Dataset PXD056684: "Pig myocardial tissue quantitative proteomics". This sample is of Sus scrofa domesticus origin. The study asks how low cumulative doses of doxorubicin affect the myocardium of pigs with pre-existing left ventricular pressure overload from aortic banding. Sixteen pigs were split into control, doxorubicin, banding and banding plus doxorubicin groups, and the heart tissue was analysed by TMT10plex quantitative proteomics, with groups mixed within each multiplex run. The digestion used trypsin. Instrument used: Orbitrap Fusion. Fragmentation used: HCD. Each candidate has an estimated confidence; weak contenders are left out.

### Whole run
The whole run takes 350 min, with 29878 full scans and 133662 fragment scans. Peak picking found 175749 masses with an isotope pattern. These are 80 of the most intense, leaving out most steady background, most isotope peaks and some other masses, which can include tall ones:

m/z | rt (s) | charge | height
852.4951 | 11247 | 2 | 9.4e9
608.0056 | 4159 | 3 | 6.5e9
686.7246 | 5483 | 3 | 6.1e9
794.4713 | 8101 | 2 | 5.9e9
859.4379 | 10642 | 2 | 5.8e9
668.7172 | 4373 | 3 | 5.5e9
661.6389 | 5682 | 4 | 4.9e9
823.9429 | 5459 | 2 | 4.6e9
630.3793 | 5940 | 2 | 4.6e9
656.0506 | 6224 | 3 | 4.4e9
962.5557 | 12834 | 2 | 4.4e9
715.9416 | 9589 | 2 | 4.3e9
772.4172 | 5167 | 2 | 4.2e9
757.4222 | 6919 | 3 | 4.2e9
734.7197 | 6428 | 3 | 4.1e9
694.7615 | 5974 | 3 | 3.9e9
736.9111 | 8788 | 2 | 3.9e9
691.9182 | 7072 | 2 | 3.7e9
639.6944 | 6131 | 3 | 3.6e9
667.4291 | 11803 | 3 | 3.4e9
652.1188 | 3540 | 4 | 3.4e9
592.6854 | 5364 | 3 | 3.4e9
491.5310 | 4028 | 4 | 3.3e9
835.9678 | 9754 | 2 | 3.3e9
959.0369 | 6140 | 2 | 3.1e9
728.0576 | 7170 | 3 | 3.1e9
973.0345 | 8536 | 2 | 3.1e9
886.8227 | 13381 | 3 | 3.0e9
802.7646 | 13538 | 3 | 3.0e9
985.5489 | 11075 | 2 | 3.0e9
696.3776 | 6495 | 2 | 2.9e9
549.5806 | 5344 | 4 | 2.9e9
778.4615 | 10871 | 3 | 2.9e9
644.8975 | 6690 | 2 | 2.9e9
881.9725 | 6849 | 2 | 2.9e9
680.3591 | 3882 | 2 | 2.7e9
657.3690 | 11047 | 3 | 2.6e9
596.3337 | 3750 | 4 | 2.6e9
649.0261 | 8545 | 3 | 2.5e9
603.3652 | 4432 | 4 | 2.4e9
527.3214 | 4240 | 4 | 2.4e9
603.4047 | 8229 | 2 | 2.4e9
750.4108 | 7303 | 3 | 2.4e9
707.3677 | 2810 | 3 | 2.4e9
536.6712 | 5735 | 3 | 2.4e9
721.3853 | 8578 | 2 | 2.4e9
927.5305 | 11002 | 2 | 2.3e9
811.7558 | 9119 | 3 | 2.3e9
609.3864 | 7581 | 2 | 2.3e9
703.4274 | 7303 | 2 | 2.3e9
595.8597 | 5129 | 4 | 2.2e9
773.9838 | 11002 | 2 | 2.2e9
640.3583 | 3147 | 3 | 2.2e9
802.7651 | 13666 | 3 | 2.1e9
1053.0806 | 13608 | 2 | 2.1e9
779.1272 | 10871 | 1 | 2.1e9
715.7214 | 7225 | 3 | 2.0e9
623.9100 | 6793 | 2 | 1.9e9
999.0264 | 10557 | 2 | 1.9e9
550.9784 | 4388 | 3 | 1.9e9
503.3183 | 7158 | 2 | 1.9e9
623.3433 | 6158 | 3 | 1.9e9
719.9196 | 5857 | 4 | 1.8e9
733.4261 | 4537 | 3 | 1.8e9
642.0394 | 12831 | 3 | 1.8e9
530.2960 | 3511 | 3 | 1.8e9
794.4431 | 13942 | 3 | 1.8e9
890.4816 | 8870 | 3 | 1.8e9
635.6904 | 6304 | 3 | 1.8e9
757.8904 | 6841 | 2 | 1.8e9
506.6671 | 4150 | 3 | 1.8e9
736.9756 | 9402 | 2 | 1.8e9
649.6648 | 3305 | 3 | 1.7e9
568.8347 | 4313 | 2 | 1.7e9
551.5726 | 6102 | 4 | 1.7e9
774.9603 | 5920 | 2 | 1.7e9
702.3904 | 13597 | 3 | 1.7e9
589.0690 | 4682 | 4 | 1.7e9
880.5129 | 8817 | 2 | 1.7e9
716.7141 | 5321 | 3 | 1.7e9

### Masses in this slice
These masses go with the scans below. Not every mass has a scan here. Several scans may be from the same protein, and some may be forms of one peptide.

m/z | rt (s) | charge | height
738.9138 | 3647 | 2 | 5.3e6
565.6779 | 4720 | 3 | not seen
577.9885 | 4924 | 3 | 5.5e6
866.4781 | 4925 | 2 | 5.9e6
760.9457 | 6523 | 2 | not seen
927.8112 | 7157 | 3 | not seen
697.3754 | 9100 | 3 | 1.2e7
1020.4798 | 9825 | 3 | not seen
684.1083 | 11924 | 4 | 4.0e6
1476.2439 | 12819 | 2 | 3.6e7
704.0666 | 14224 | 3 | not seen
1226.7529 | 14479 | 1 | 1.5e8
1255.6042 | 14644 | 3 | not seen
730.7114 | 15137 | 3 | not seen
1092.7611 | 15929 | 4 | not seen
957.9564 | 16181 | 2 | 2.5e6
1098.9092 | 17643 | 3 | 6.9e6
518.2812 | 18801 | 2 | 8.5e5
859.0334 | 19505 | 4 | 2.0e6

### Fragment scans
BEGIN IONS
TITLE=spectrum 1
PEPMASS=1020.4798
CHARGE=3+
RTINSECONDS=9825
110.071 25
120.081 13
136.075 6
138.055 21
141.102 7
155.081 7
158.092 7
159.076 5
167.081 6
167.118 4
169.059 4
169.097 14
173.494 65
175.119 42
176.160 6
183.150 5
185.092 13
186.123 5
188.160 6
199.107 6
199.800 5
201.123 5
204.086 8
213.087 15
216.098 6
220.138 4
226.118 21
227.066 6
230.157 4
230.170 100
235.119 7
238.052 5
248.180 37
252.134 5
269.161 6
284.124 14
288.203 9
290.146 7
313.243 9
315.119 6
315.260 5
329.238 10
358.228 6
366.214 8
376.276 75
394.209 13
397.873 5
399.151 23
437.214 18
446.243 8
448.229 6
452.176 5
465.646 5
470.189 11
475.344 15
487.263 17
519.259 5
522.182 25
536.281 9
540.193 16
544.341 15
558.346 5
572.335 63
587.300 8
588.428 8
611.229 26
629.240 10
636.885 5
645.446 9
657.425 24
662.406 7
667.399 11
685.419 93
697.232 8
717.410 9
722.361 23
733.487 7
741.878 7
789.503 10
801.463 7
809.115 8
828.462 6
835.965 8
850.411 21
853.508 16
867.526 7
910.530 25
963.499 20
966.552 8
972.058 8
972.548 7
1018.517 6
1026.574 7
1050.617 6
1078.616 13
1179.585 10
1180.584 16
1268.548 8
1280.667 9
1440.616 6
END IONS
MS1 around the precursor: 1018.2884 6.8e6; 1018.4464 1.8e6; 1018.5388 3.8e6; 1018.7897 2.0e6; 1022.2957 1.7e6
Ranking: no reliable match

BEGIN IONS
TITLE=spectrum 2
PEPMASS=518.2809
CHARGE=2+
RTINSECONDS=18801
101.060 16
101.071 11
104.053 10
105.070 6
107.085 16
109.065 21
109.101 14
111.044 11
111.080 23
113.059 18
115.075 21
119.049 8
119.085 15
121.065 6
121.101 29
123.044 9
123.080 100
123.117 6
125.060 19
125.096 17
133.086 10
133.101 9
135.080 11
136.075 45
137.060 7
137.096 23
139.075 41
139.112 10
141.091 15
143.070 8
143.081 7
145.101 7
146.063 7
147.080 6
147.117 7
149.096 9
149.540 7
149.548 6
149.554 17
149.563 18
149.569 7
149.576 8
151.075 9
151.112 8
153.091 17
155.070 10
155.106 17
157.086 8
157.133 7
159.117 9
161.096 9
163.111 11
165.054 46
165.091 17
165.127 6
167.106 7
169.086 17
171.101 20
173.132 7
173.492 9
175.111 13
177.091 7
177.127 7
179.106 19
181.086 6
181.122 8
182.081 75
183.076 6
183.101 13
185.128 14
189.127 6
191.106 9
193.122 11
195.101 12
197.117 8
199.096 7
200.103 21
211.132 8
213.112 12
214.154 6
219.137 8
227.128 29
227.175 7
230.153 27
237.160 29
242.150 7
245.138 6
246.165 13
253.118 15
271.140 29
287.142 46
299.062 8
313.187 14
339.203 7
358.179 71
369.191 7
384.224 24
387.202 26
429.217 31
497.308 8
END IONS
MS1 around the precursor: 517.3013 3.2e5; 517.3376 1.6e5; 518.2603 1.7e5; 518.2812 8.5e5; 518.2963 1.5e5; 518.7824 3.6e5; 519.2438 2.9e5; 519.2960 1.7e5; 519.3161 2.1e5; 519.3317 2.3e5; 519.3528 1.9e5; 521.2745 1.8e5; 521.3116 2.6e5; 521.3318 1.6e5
Ranking: {"(+42.01)-MALMGNK(+229.16)": "60%"}
Ions assigned: Imm-M = 104.053, a1 = 146.063, b3 = 358.179

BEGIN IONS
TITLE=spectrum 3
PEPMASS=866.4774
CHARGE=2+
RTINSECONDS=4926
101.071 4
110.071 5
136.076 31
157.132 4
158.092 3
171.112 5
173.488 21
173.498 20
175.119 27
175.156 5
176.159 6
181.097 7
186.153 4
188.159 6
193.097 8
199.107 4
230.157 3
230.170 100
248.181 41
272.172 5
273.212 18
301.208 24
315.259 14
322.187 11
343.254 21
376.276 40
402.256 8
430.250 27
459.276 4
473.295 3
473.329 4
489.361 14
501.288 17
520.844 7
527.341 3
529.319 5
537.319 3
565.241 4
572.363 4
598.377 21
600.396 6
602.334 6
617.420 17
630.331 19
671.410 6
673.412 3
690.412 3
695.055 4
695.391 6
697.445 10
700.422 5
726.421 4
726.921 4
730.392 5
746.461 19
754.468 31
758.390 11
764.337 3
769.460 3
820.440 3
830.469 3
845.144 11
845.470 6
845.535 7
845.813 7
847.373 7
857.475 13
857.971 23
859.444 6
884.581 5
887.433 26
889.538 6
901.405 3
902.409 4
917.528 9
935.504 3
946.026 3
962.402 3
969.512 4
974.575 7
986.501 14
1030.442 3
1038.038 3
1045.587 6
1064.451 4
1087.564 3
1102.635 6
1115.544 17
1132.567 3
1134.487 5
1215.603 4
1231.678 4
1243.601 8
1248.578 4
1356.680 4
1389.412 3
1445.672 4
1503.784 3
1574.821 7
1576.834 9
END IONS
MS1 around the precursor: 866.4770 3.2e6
Ranking: {"(+229.16)-AEAEQEVEQLK(+229.16)": "99%"}
Ions assigned: Imm-Q = 101.071, cleaved tag = 230.170, a1 = 273.212, b1 = 301.208, y1 = 376.276, a2 = 402.256, b2 = 430.250, a3 = 473.295, y2 = 489.361, b3 = 501.288, y3-NH3 = 600.396, a4 = 602.334, y3 = 617.420, b4 = 630.331, a5 = 730.392, y4 = 746.461, b5 = 758.390, y5 = 845.535, parent-H2O^2+ = 857.475, parent-NH3^2+ = 857.971, b6 = 887.433, y6 = 974.575, b7 = 986.501, y7 = 1102.635, b8 = 1115.544, a9 = 1215.603, y8 = 1231.678, b9 = 1243.601, b10 = 1356.680
Another precursor seems to contribute: (+229.16)-ATGLQEGTEYEFR (2+, m/z 865.43): y1 = 175.119, y2 = 322.187, b3 = 459.276, b4 = 572.363, b5 = 700.422, y7 = 901.405, y8 = 1030.442

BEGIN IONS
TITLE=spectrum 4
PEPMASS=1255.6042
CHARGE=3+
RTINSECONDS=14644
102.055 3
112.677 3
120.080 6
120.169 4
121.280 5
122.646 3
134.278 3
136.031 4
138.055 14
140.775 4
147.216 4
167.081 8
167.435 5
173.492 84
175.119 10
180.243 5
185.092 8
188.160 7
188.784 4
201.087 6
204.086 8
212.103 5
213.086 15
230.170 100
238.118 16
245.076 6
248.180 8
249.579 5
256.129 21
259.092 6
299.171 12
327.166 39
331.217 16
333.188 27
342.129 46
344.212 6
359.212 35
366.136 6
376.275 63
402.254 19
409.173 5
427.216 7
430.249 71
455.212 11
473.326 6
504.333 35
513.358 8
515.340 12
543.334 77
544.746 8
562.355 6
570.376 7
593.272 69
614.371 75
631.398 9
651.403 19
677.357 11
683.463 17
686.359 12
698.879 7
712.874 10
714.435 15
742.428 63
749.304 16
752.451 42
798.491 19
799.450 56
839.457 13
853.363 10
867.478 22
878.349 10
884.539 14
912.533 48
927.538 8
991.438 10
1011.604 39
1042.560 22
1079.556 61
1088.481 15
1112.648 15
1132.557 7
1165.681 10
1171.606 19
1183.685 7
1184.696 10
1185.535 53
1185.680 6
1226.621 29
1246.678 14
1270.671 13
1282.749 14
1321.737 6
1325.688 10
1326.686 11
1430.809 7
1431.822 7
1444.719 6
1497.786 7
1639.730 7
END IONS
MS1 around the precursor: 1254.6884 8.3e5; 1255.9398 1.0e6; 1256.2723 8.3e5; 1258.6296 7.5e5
Ranking: {"(+229.16)-LGLGIDEDEVTAEEPSAAVPDEIPPLEGDEDASR": "90%"}
Ions assigned: Imm-E = 102.055, y1 = 175.119, cleaved tag = 230.170, y3 = 333.188, b3 = 513.358, y10^2+ = 544.746, b4 = 570.376, y11^2+ = 593.272, b5 = 683.463, y7 = 749.304, b6 = 798.491, y8 = 878.349, b7 = 927.538, y9 = 991.438, b8 = 1042.560, y10 = 1088.481, b9 = 1171.606, y11 = 1185.535, b10 = 1270.671, y15 = 1639.730
Another precursor seems to contribute: (+229.16)-EALAQGLVTAVFPDDTFQK(+229.16) (2+, m/z 1254.69): y1 = 376.275, b2 = 430.249, y2 = 504.333, b3 = 543.334, b4 = 614.371, y3 = 651.403, b5 = 742.428, y4 = 752.451, b6 = 799.450, y5 = 867.478, b7 = 912.533, b8 = 1011.604, y7 = 1079.556, b9 = 1112.648, b10 = 1183.685, y8 = 1226.621, b11 = 1282.749, y9 = 1325.688

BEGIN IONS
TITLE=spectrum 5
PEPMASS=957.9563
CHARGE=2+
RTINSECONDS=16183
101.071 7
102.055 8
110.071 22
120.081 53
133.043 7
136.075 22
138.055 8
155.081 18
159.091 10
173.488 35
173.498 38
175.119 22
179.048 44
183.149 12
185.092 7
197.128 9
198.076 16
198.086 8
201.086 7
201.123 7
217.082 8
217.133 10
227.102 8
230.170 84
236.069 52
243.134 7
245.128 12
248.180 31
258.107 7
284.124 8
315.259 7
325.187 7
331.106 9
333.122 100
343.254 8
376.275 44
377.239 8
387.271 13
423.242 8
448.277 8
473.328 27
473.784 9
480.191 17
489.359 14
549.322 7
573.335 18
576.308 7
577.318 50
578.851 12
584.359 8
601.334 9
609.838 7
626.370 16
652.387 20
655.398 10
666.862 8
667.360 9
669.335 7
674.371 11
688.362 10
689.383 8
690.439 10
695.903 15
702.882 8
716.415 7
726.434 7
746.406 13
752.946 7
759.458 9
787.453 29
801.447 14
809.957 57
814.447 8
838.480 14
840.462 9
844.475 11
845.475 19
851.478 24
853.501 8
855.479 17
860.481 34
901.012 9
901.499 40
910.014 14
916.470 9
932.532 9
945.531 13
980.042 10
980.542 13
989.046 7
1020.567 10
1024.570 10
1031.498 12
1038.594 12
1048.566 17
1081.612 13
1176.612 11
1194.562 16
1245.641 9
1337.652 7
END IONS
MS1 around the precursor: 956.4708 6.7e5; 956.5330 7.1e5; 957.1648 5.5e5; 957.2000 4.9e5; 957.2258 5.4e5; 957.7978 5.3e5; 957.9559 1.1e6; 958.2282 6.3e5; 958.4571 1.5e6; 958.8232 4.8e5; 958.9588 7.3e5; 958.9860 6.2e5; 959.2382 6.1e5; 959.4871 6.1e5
Ranking: {"(+229.16)-FAEPIGGFQC(+57.02)VFPGC(+57.02)": "99%"}
Ions assigned: Imm-Q = 101.071, Imm-E = 102.055, Imm-F = 120.081, Imm-C(cam) = 133.043, y1 = 179.048, cleaved tag = 230.170, y2 = 236.069, internal PIGG = 325.187, y3 = 333.122, b1 = 377.239, b2 = 448.277, y4 = 480.191, a3 = 549.322, b3 = 577.318, b4 = 674.371, a5 = 759.458, b5 = 787.453, b6 = 844.475, b7 = 901.499, a8 = 1020.567, b8 = 1048.566

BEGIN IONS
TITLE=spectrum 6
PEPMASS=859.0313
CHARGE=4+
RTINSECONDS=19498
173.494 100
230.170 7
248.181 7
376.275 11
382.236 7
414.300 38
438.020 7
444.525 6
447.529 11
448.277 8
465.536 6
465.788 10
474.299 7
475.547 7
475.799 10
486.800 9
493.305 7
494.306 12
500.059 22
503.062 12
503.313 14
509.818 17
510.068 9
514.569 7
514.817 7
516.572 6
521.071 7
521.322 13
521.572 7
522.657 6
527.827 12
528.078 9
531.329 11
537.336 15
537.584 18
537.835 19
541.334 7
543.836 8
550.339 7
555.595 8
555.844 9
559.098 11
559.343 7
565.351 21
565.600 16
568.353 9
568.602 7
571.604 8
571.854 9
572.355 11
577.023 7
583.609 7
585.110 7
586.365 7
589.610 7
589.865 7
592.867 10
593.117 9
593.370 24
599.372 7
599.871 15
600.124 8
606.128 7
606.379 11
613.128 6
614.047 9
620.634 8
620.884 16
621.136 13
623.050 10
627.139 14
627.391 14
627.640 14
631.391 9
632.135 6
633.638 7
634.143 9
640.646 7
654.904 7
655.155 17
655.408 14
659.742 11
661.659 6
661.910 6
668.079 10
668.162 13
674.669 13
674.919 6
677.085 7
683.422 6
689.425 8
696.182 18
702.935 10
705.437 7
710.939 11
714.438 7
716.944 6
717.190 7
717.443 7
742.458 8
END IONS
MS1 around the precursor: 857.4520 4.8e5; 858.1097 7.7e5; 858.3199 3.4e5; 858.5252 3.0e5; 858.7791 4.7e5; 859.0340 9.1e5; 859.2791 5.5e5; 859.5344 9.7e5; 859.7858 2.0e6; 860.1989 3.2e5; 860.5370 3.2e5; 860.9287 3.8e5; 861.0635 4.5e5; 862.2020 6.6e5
Ranking: no peptide assigned

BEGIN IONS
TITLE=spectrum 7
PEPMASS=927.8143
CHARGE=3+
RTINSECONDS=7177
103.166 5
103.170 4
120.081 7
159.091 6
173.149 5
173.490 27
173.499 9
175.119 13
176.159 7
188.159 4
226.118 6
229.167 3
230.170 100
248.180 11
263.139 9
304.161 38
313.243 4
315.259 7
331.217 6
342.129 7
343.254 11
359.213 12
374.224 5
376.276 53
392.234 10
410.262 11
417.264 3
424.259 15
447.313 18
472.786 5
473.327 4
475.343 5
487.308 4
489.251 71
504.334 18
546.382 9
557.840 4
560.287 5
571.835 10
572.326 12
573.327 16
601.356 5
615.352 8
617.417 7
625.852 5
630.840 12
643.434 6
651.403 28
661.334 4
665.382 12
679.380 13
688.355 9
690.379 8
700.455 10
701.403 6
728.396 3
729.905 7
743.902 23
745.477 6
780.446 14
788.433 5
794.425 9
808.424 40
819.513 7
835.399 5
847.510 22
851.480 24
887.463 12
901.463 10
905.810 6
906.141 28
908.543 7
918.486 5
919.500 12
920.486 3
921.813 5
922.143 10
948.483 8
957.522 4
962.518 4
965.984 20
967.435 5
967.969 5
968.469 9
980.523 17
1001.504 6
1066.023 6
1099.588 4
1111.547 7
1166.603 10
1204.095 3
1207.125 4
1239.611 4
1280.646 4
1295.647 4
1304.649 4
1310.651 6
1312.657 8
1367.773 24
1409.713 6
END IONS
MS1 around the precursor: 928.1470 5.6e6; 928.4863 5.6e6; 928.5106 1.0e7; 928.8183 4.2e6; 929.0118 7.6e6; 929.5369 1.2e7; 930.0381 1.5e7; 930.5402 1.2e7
Ranking: {"(+229.16)-EMK(+229.16)PPTSQEEWEAEFQK(+229.16)": "99%"}
Ions assigned: Imm-F = 120.081, Imm-W = 159.091, cleaved tag = 230.170, a1 = 331.217, b1 = 359.213, y1 = 376.276, b3^2+ = 424.259, b4^2+ = 472.786, y2-NH3 = 487.308, y2 = 504.334, b6^2+ = 571.835, b7^2+ = 615.352, y3 = 651.403, b8^2+ = 679.380, b9^2+ = 743.902, y4 = 780.446, b10^2+ = 808.424, a3 = 819.513, b3 = 847.510, y5 = 851.480, b11^2+ = 901.463, parent-H2O^3+ = 921.813, parent-NH3^3+ = 922.143, y6-H2O = 962.518, b12^2+ = 965.984, y14^2+ = 967.969, y14^2+ M+1 = 968.469, y6 = 980.523, b13^2+ = 1001.504, b14^2+ = 1066.023, y7 = 1166.603, y8 = 1295.647

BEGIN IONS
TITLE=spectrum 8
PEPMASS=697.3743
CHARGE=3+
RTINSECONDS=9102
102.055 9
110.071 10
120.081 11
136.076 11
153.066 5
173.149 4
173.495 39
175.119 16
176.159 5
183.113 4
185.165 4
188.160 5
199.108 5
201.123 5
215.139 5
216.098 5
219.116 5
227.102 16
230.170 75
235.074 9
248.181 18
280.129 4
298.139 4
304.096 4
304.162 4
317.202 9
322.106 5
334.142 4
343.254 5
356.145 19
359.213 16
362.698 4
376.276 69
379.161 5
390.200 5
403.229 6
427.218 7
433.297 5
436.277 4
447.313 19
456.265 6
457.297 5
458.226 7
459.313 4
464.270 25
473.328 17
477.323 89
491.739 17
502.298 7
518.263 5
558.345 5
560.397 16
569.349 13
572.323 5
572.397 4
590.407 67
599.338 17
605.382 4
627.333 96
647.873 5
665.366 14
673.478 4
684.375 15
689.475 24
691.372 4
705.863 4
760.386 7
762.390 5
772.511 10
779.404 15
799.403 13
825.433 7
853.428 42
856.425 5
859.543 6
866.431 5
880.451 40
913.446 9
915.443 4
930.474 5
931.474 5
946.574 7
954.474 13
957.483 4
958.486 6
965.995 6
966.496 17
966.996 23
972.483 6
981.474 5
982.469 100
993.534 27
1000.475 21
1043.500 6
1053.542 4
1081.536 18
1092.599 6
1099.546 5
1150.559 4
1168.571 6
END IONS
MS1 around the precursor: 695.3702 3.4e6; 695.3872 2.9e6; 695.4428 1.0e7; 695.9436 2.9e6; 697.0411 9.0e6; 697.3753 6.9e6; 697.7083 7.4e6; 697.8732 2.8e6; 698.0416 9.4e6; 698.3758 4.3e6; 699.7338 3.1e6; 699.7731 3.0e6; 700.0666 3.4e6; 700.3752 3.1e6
Ranking: unidentified
Some peaks fit a peptide that may have been co-isolated: (+229.16)-SFYPEEVSSM(+15.99)VLTK(+229.16) (3+, m/z 697.71): y1 = 376.276, b2 = 464.270, y2 = 477.323, y3 = 590.407, b3 = 627.333, y4 = 689.475, b5 = 853.428, b6 = 982.469, b7 = 1081.536, b8 = 1168.571

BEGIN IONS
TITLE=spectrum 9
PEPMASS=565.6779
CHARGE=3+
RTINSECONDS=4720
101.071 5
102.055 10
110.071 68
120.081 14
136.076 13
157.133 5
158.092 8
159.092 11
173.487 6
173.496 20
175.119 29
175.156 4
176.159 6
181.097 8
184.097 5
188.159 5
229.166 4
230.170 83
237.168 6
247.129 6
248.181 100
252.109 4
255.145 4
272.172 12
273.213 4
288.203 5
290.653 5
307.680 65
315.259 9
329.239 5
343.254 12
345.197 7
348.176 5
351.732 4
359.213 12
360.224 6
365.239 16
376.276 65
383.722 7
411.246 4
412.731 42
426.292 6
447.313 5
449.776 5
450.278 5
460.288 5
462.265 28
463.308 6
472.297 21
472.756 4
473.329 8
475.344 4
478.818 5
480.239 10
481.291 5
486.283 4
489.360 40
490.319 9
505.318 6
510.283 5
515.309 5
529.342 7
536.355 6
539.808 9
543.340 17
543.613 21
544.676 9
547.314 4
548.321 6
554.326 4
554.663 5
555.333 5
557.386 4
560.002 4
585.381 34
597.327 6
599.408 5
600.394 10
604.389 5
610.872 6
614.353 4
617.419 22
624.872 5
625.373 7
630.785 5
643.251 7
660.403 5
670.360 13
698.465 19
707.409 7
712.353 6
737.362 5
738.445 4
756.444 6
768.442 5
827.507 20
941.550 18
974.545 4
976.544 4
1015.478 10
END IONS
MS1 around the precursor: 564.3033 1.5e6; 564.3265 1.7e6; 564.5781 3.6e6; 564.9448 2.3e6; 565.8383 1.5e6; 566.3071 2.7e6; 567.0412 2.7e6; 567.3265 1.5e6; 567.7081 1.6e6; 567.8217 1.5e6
Ranking: {"(+229.16)-ELLIENHQLK(+229.16)": "99%"}
Ions assigned: Imm-Q = 101.071, Imm-E = 102.055, Imm-H = 110.071, cleaved tag = 230.170, b1 = 359.213, y1 = 376.276, b2 = 472.297, y2 = 489.360, b7^2+ = 539.808, y7-NH3^2+ = 547.314, a3 = 557.386, parent-NH3^3+ = 560.002, b3 = 585.381, y3-H2O = 599.408, y3-NH3 = 600.394, y3 = 617.419, y9-NH3^2+ = 660.403, b4 = 698.465, b5 = 827.507, b6 = 941.550

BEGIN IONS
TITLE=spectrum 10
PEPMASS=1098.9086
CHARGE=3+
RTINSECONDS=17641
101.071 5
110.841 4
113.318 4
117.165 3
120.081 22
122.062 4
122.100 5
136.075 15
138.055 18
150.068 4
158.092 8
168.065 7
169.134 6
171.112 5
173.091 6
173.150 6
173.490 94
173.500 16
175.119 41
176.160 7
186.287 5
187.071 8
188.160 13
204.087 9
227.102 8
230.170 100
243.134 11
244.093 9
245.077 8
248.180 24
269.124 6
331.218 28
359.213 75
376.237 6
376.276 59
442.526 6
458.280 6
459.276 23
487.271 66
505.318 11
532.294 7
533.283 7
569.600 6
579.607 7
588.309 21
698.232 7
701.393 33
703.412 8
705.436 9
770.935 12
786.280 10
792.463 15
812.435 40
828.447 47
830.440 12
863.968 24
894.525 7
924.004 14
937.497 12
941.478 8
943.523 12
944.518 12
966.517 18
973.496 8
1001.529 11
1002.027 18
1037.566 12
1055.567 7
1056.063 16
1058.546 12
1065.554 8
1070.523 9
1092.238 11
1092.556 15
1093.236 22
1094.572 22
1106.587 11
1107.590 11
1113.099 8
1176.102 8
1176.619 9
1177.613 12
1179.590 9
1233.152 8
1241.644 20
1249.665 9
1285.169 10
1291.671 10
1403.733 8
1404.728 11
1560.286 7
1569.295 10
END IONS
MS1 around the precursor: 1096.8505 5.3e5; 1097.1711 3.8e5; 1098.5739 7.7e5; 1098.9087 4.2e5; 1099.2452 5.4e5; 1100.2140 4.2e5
Ranking: {"(+229.16)-EIPLDK(+229.16)EMQDAFQNAYLELGGLGER": "90%"}
Ions assigned: Imm-Q = 101.071, Imm-F = 120.081, Imm-Y = 136.075, y1-NH3 = 158.092, y1 = 175.119, cleaved tag = 230.170, a1 = 331.218, b1 = 359.213, y6 = 588.309, y7 = 701.393, y8-H2O = 812.435, y8 = 830.440, y9 = 943.523, parent-NH3^3+ = 1093.236, y10 = 1106.587, y10 M+1 = 1107.590, b16^2+ = 1176.619, y11 = 1177.613, b17^2+ = 1233.152, y12 = 1291.671

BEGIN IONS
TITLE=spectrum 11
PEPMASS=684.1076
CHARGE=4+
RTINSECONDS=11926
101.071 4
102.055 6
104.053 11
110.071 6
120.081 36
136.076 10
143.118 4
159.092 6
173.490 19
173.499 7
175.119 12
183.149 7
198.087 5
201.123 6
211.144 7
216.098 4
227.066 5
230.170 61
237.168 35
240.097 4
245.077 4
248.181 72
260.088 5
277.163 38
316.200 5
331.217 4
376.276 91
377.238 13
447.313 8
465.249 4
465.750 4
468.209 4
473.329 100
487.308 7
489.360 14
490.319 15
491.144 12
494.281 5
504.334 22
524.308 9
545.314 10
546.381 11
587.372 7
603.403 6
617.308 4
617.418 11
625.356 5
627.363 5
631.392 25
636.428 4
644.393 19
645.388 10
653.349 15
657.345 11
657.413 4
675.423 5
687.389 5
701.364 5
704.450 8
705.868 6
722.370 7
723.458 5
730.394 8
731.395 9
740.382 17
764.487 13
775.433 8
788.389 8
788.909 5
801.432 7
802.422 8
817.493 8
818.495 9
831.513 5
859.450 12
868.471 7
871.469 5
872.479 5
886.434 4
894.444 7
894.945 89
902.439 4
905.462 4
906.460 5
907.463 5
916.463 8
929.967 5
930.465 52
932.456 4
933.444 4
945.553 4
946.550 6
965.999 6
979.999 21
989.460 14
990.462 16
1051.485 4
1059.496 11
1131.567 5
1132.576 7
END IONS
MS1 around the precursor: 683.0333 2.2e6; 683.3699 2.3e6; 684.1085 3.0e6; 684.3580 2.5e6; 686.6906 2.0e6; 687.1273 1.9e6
Ranking: unidentified
Some peaks fit a peptide that may have been co-isolated: (+229.16)-TYYMSGGLQSVPIVFR (3+, m/z 683.03): y1 = 175.119, b2 = 494.281, y5 = 631.392, b3 = 657.345, b4 = 788.389, y7 = 817.493, y8 = 945.553, b7 = 989.460

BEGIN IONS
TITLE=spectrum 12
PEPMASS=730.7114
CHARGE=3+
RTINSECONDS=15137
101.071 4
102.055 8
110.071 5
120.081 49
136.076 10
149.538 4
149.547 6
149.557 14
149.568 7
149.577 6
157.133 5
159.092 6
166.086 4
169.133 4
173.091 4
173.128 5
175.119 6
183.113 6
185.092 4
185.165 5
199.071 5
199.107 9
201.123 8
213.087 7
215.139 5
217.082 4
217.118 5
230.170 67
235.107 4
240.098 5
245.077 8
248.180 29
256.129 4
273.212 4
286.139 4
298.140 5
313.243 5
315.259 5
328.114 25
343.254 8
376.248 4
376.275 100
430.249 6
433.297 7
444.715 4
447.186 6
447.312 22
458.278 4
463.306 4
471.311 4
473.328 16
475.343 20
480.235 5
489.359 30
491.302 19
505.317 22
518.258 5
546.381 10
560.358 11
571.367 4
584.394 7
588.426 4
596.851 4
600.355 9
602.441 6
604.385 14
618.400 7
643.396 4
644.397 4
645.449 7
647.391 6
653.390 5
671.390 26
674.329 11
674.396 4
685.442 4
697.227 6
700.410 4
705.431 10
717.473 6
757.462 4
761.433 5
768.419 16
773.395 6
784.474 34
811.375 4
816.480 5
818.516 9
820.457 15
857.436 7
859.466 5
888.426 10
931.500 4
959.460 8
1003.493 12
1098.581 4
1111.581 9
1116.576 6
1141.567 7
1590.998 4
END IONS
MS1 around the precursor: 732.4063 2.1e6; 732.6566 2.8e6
Ranking: no peptide assigned
Some peaks fit a peptide that may have been co-isolated: (+229.16)-AELGALPDDFIDSLEK(+229.16) (3+, m/z 731.07): y1 = 376.275, b2 = 430.249, y2 = 505.317, b4 = 600.355, y3 = 618.400, b5 = 671.390, y4 = 705.431, b6 = 784.474, y5 = 820.457, b9 = 1111.581

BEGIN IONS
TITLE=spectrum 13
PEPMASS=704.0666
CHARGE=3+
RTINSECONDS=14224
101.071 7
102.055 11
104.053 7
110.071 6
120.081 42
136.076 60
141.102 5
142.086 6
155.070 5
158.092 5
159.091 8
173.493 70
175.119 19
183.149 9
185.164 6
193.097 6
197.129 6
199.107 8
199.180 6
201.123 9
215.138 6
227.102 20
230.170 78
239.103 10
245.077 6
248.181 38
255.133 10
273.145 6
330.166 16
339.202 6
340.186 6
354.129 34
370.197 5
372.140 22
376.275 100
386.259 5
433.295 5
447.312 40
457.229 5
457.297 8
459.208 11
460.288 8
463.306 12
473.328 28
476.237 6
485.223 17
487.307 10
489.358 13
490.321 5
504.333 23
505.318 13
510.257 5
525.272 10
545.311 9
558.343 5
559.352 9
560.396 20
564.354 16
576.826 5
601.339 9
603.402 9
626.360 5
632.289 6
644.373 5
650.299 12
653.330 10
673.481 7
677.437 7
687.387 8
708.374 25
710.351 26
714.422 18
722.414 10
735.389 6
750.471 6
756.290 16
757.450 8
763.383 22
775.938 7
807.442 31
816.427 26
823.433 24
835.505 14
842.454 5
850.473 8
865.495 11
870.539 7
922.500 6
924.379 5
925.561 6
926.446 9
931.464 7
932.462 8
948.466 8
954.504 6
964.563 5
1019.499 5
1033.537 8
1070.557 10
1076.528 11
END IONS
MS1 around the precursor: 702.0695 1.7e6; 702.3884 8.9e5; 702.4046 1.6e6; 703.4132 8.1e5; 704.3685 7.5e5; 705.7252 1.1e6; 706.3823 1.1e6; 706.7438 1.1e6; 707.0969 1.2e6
Ranking: {"(+229.16)-VSEYVPEIVDFVQK(+229.16)": "99%"}
Ions assigned: Imm-Q = 101.071, Imm-E = 102.055, Imm-F = 120.081, Imm-Y = 136.076, cleaved tag = 230.170, internal PEI = 340.186, y1 = 376.275, internal EIVD = 457.229, y2-NH3 = 487.307, y2 = 504.333, b3 = 545.311, y3 = 603.402, b4 = 708.374, y4 = 750.471, b5 = 807.442, y5 = 865.495, y6 = 964.563, b7 = 1033.537

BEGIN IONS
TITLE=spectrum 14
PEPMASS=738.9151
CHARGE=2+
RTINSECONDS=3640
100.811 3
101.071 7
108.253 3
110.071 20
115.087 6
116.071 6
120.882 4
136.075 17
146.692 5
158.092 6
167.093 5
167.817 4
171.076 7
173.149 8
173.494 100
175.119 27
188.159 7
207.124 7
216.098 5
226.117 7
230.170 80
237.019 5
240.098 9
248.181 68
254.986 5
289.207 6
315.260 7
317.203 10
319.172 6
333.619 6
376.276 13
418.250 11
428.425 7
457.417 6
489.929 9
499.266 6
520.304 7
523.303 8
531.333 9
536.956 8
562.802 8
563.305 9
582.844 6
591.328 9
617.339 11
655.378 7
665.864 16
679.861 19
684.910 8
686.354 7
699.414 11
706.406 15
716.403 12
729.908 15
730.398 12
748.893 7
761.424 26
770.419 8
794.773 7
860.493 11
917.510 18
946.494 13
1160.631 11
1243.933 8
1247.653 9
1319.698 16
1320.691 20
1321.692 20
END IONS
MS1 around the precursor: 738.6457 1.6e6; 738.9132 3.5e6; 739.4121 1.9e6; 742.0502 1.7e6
Ranking: {"(+229.16)-STITEVGLQSGR": "99%"}
Ions assigned: Imm-Q = 101.071, y1-NH3 = 158.092, y1 = 175.119, cleaved tag = 230.170, a1 = 289.207, b1 = 317.203, y3 = 319.172, b2 = 418.250, b3 = 531.333, y6 = 617.339, y7 = 716.403, parent-H2O^2+ = 729.908, parent-NH3^2+ = 730.398, b5 = 761.424, b6 = 860.493, b7 = 917.510, y9 = 946.494, y11 = 1160.631

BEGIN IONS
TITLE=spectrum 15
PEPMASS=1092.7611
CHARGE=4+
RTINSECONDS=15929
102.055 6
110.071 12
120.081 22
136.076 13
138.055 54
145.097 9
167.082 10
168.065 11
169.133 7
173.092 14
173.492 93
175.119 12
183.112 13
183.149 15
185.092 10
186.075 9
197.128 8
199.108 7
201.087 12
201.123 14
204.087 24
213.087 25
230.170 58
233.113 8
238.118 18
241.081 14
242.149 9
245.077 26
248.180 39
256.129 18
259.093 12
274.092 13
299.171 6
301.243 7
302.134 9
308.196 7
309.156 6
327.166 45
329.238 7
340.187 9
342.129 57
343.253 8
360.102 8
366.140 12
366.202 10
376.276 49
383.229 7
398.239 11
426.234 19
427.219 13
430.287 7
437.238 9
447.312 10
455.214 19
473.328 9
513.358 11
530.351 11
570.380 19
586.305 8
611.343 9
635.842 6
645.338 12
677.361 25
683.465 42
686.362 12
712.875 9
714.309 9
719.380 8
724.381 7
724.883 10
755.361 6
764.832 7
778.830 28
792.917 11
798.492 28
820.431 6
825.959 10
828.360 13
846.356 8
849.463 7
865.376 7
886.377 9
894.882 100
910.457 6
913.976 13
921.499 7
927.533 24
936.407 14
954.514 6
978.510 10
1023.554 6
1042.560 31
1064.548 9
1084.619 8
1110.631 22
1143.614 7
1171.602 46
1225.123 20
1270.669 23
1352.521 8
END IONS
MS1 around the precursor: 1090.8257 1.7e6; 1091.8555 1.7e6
Relative to scan 4, this peptide measures about 603.22 Da heavier. The peaks in common include that scan's b3, b4, b5, b6, b7, b8, b9 and b10. Moved by the same mass, divided by the ion's charge: that scan's y3 to 936.407 (y8 here), y7 to 1352.521 (y12 here), y10^2+ to 846.356 (y15^2+ here), y11^2+ to 894.882 (y16^2+ here).
Ranking: {"(+229.16)-LGLGIDEDEVTAEEPSAAVPDEIPPLEGDEDASRMEEVD": "90%"}
Ions assigned: Imm-E = 102.055, cleaved tag = 230.170, y2 = 233.113, internal PSA-H2O = 238.118, internal AAV = 242.149, internal PSA = 256.129, internal TAE = 302.134, internal IPP = 308.196, internal PSAA = 327.166, internal EIP = 340.187, internal PDE = 342.129, b1 = 343.253, internal DED = 360.102, internal PSAAV = 426.234, internal EIPP = 437.238, internal PDEI = 455.214, b3 = 513.358, b4 = 570.380, b5 = 683.465, b6 = 798.492, y15^2+ = 846.356, y7 = 865.376, y16^2+ = 894.882, b7 = 927.533, y8 = 936.407, b8 = 1042.560, a9 = 1143.614, b9 = 1171.602, b10 = 1270.669, y12 = 1352.521

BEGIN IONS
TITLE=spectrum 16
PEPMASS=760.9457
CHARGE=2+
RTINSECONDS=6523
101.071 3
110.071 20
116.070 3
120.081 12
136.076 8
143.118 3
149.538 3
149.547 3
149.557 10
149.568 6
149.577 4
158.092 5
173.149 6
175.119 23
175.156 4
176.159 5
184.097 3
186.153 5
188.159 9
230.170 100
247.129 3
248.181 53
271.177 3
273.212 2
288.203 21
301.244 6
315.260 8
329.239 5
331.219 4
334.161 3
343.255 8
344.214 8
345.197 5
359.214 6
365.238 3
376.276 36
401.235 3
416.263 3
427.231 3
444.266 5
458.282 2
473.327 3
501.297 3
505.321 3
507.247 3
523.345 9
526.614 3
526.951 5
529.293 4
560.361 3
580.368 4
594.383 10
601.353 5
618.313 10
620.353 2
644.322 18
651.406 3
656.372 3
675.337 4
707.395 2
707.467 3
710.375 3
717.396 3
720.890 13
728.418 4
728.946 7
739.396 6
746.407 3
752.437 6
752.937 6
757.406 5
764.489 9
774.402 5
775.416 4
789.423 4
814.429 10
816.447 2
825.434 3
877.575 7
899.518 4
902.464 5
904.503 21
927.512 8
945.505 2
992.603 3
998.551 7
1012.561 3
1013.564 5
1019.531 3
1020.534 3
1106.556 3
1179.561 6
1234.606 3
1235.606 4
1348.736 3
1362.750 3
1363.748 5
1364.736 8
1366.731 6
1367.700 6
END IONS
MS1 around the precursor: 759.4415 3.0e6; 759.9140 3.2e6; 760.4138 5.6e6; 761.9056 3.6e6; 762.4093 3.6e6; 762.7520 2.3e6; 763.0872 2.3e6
Ranking: {"(+229.16)-NGQDLGIAFK(+229.16)": "99%"}
Ions assigned: Imm-Q = 101.071, Imm-F = 120.081, cleaved tag = 230.170, b1 = 344.214, y1 = 376.276, b2 = 401.235, a3 = 501.297, y2 = 523.345, b3 = 529.293, y3 = 594.383, b4 = 644.322, y4 = 707.467, b5-H2O = 739.396, parent-NH3^2+ = 752.437, parent-NH3^2+ M+1 = 752.937, b5 = 757.406, y5 = 764.489, b6 = 814.429, y6 = 877.575, a7 = 899.518, b7 = 927.512, y7 = 992.603, b8 = 998.551
Another precursor seems to contribute: (+229.16)-IC(+57.02)DGVQFGAGIR (2+, m/z 761.41): y1 = 175.119, y2 = 288.203, y4 = 416.263, b3 = 618.313, y6 = 620.353, b4 = 675.337, b5 = 774.402, b6 = 902.464, y9 = 904.503, y10 = 1019.531, b8 = 1106.556, y11 = 1179.561, b10 = 1234.606

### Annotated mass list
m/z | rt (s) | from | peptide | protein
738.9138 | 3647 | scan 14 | (+229.16)-STITEVGLQSGR | Cytochrome c oxidase assembly protein COX15 homolog (A0A8D1LB87)
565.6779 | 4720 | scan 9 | (+229.16)-ELLIENHQLK(+229.16) | OPTN
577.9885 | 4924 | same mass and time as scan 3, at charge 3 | (+229.16)-AEAEQEVEQLK(+229.16) | OPTN
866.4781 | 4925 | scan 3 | (+229.16)-AEAEQEVEQLK(+229.16) | OPTN
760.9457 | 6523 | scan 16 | (+229.16)-NGQDLGIAFK(+229.16) | Heterogeneous nuclear ribonucleoprotein U (A0A4X1T3W7)
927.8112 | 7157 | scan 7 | (+229.16)-EMK(+229.16)PPTSQEEWEAEFQK(+229.16) | Cytochrome c oxidase assembly protein COX15 homolog (A0A8D1LB87)
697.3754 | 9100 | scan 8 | not assigned | -
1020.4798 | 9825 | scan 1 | not assigned | -
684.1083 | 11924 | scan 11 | not assigned | -
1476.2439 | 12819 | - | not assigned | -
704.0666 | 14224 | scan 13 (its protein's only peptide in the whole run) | (+229.16)-VSEYVPEIVDFVQK(+229.16) | Cysteine--tRNA ligase, cytoplasmic (A0A8D0Y4U7) (rests on one peptide)
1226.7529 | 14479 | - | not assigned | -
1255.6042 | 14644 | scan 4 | (+229.16)-LGLGIDEDEVTAEEPSAAVPDEIPPLEGDEDASR | HSP90AB1
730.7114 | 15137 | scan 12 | not assigned | -
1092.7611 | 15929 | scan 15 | (+229.16)-LGLGIDEDEVTAEEPSAAVPDEIPPLEGDEDASRMEEVD | HSP90AB1
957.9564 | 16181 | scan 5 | (+229.16)-FAEPIGGFQC(+57.02)VFPGC(+57.02) | protein phosphatase methylesterase-1 (A0A480ECQ6)
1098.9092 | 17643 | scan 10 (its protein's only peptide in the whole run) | (+229.16)-EIPLDK(+229.16)EMQDAFQNAYLELGGLGER | ATP1A2 (rests on one peptide)
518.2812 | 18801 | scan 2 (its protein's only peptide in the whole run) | (+42.01)-MALMGNK(+229.16) (uncertain) | Olfactory receptor 56-like (A0A8D1ERH1), if the peptide is right (rests on one peptide)
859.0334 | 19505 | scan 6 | not assigned | -

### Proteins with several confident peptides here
- Scans 3 and 9: 2 peptides of Optineurin (OPTN, Q7YS99). These scans cover residues 46-55 and 134-144 of its 574 residues.
- Scans 4 and 15: 2 peptides of Heat shock protein 90 alpha family class B member 1 (HSP90AB1, A0A4X1V548). These scans cover residues 787-825 of its 825 residues.
- Scans 7 and 14: 2 peptides of Cytochrome c oxidase assembly protein COX15 homolog (A0A8D1LB87). These scans cover residues 47-58 and 110-126 of its 413 residues.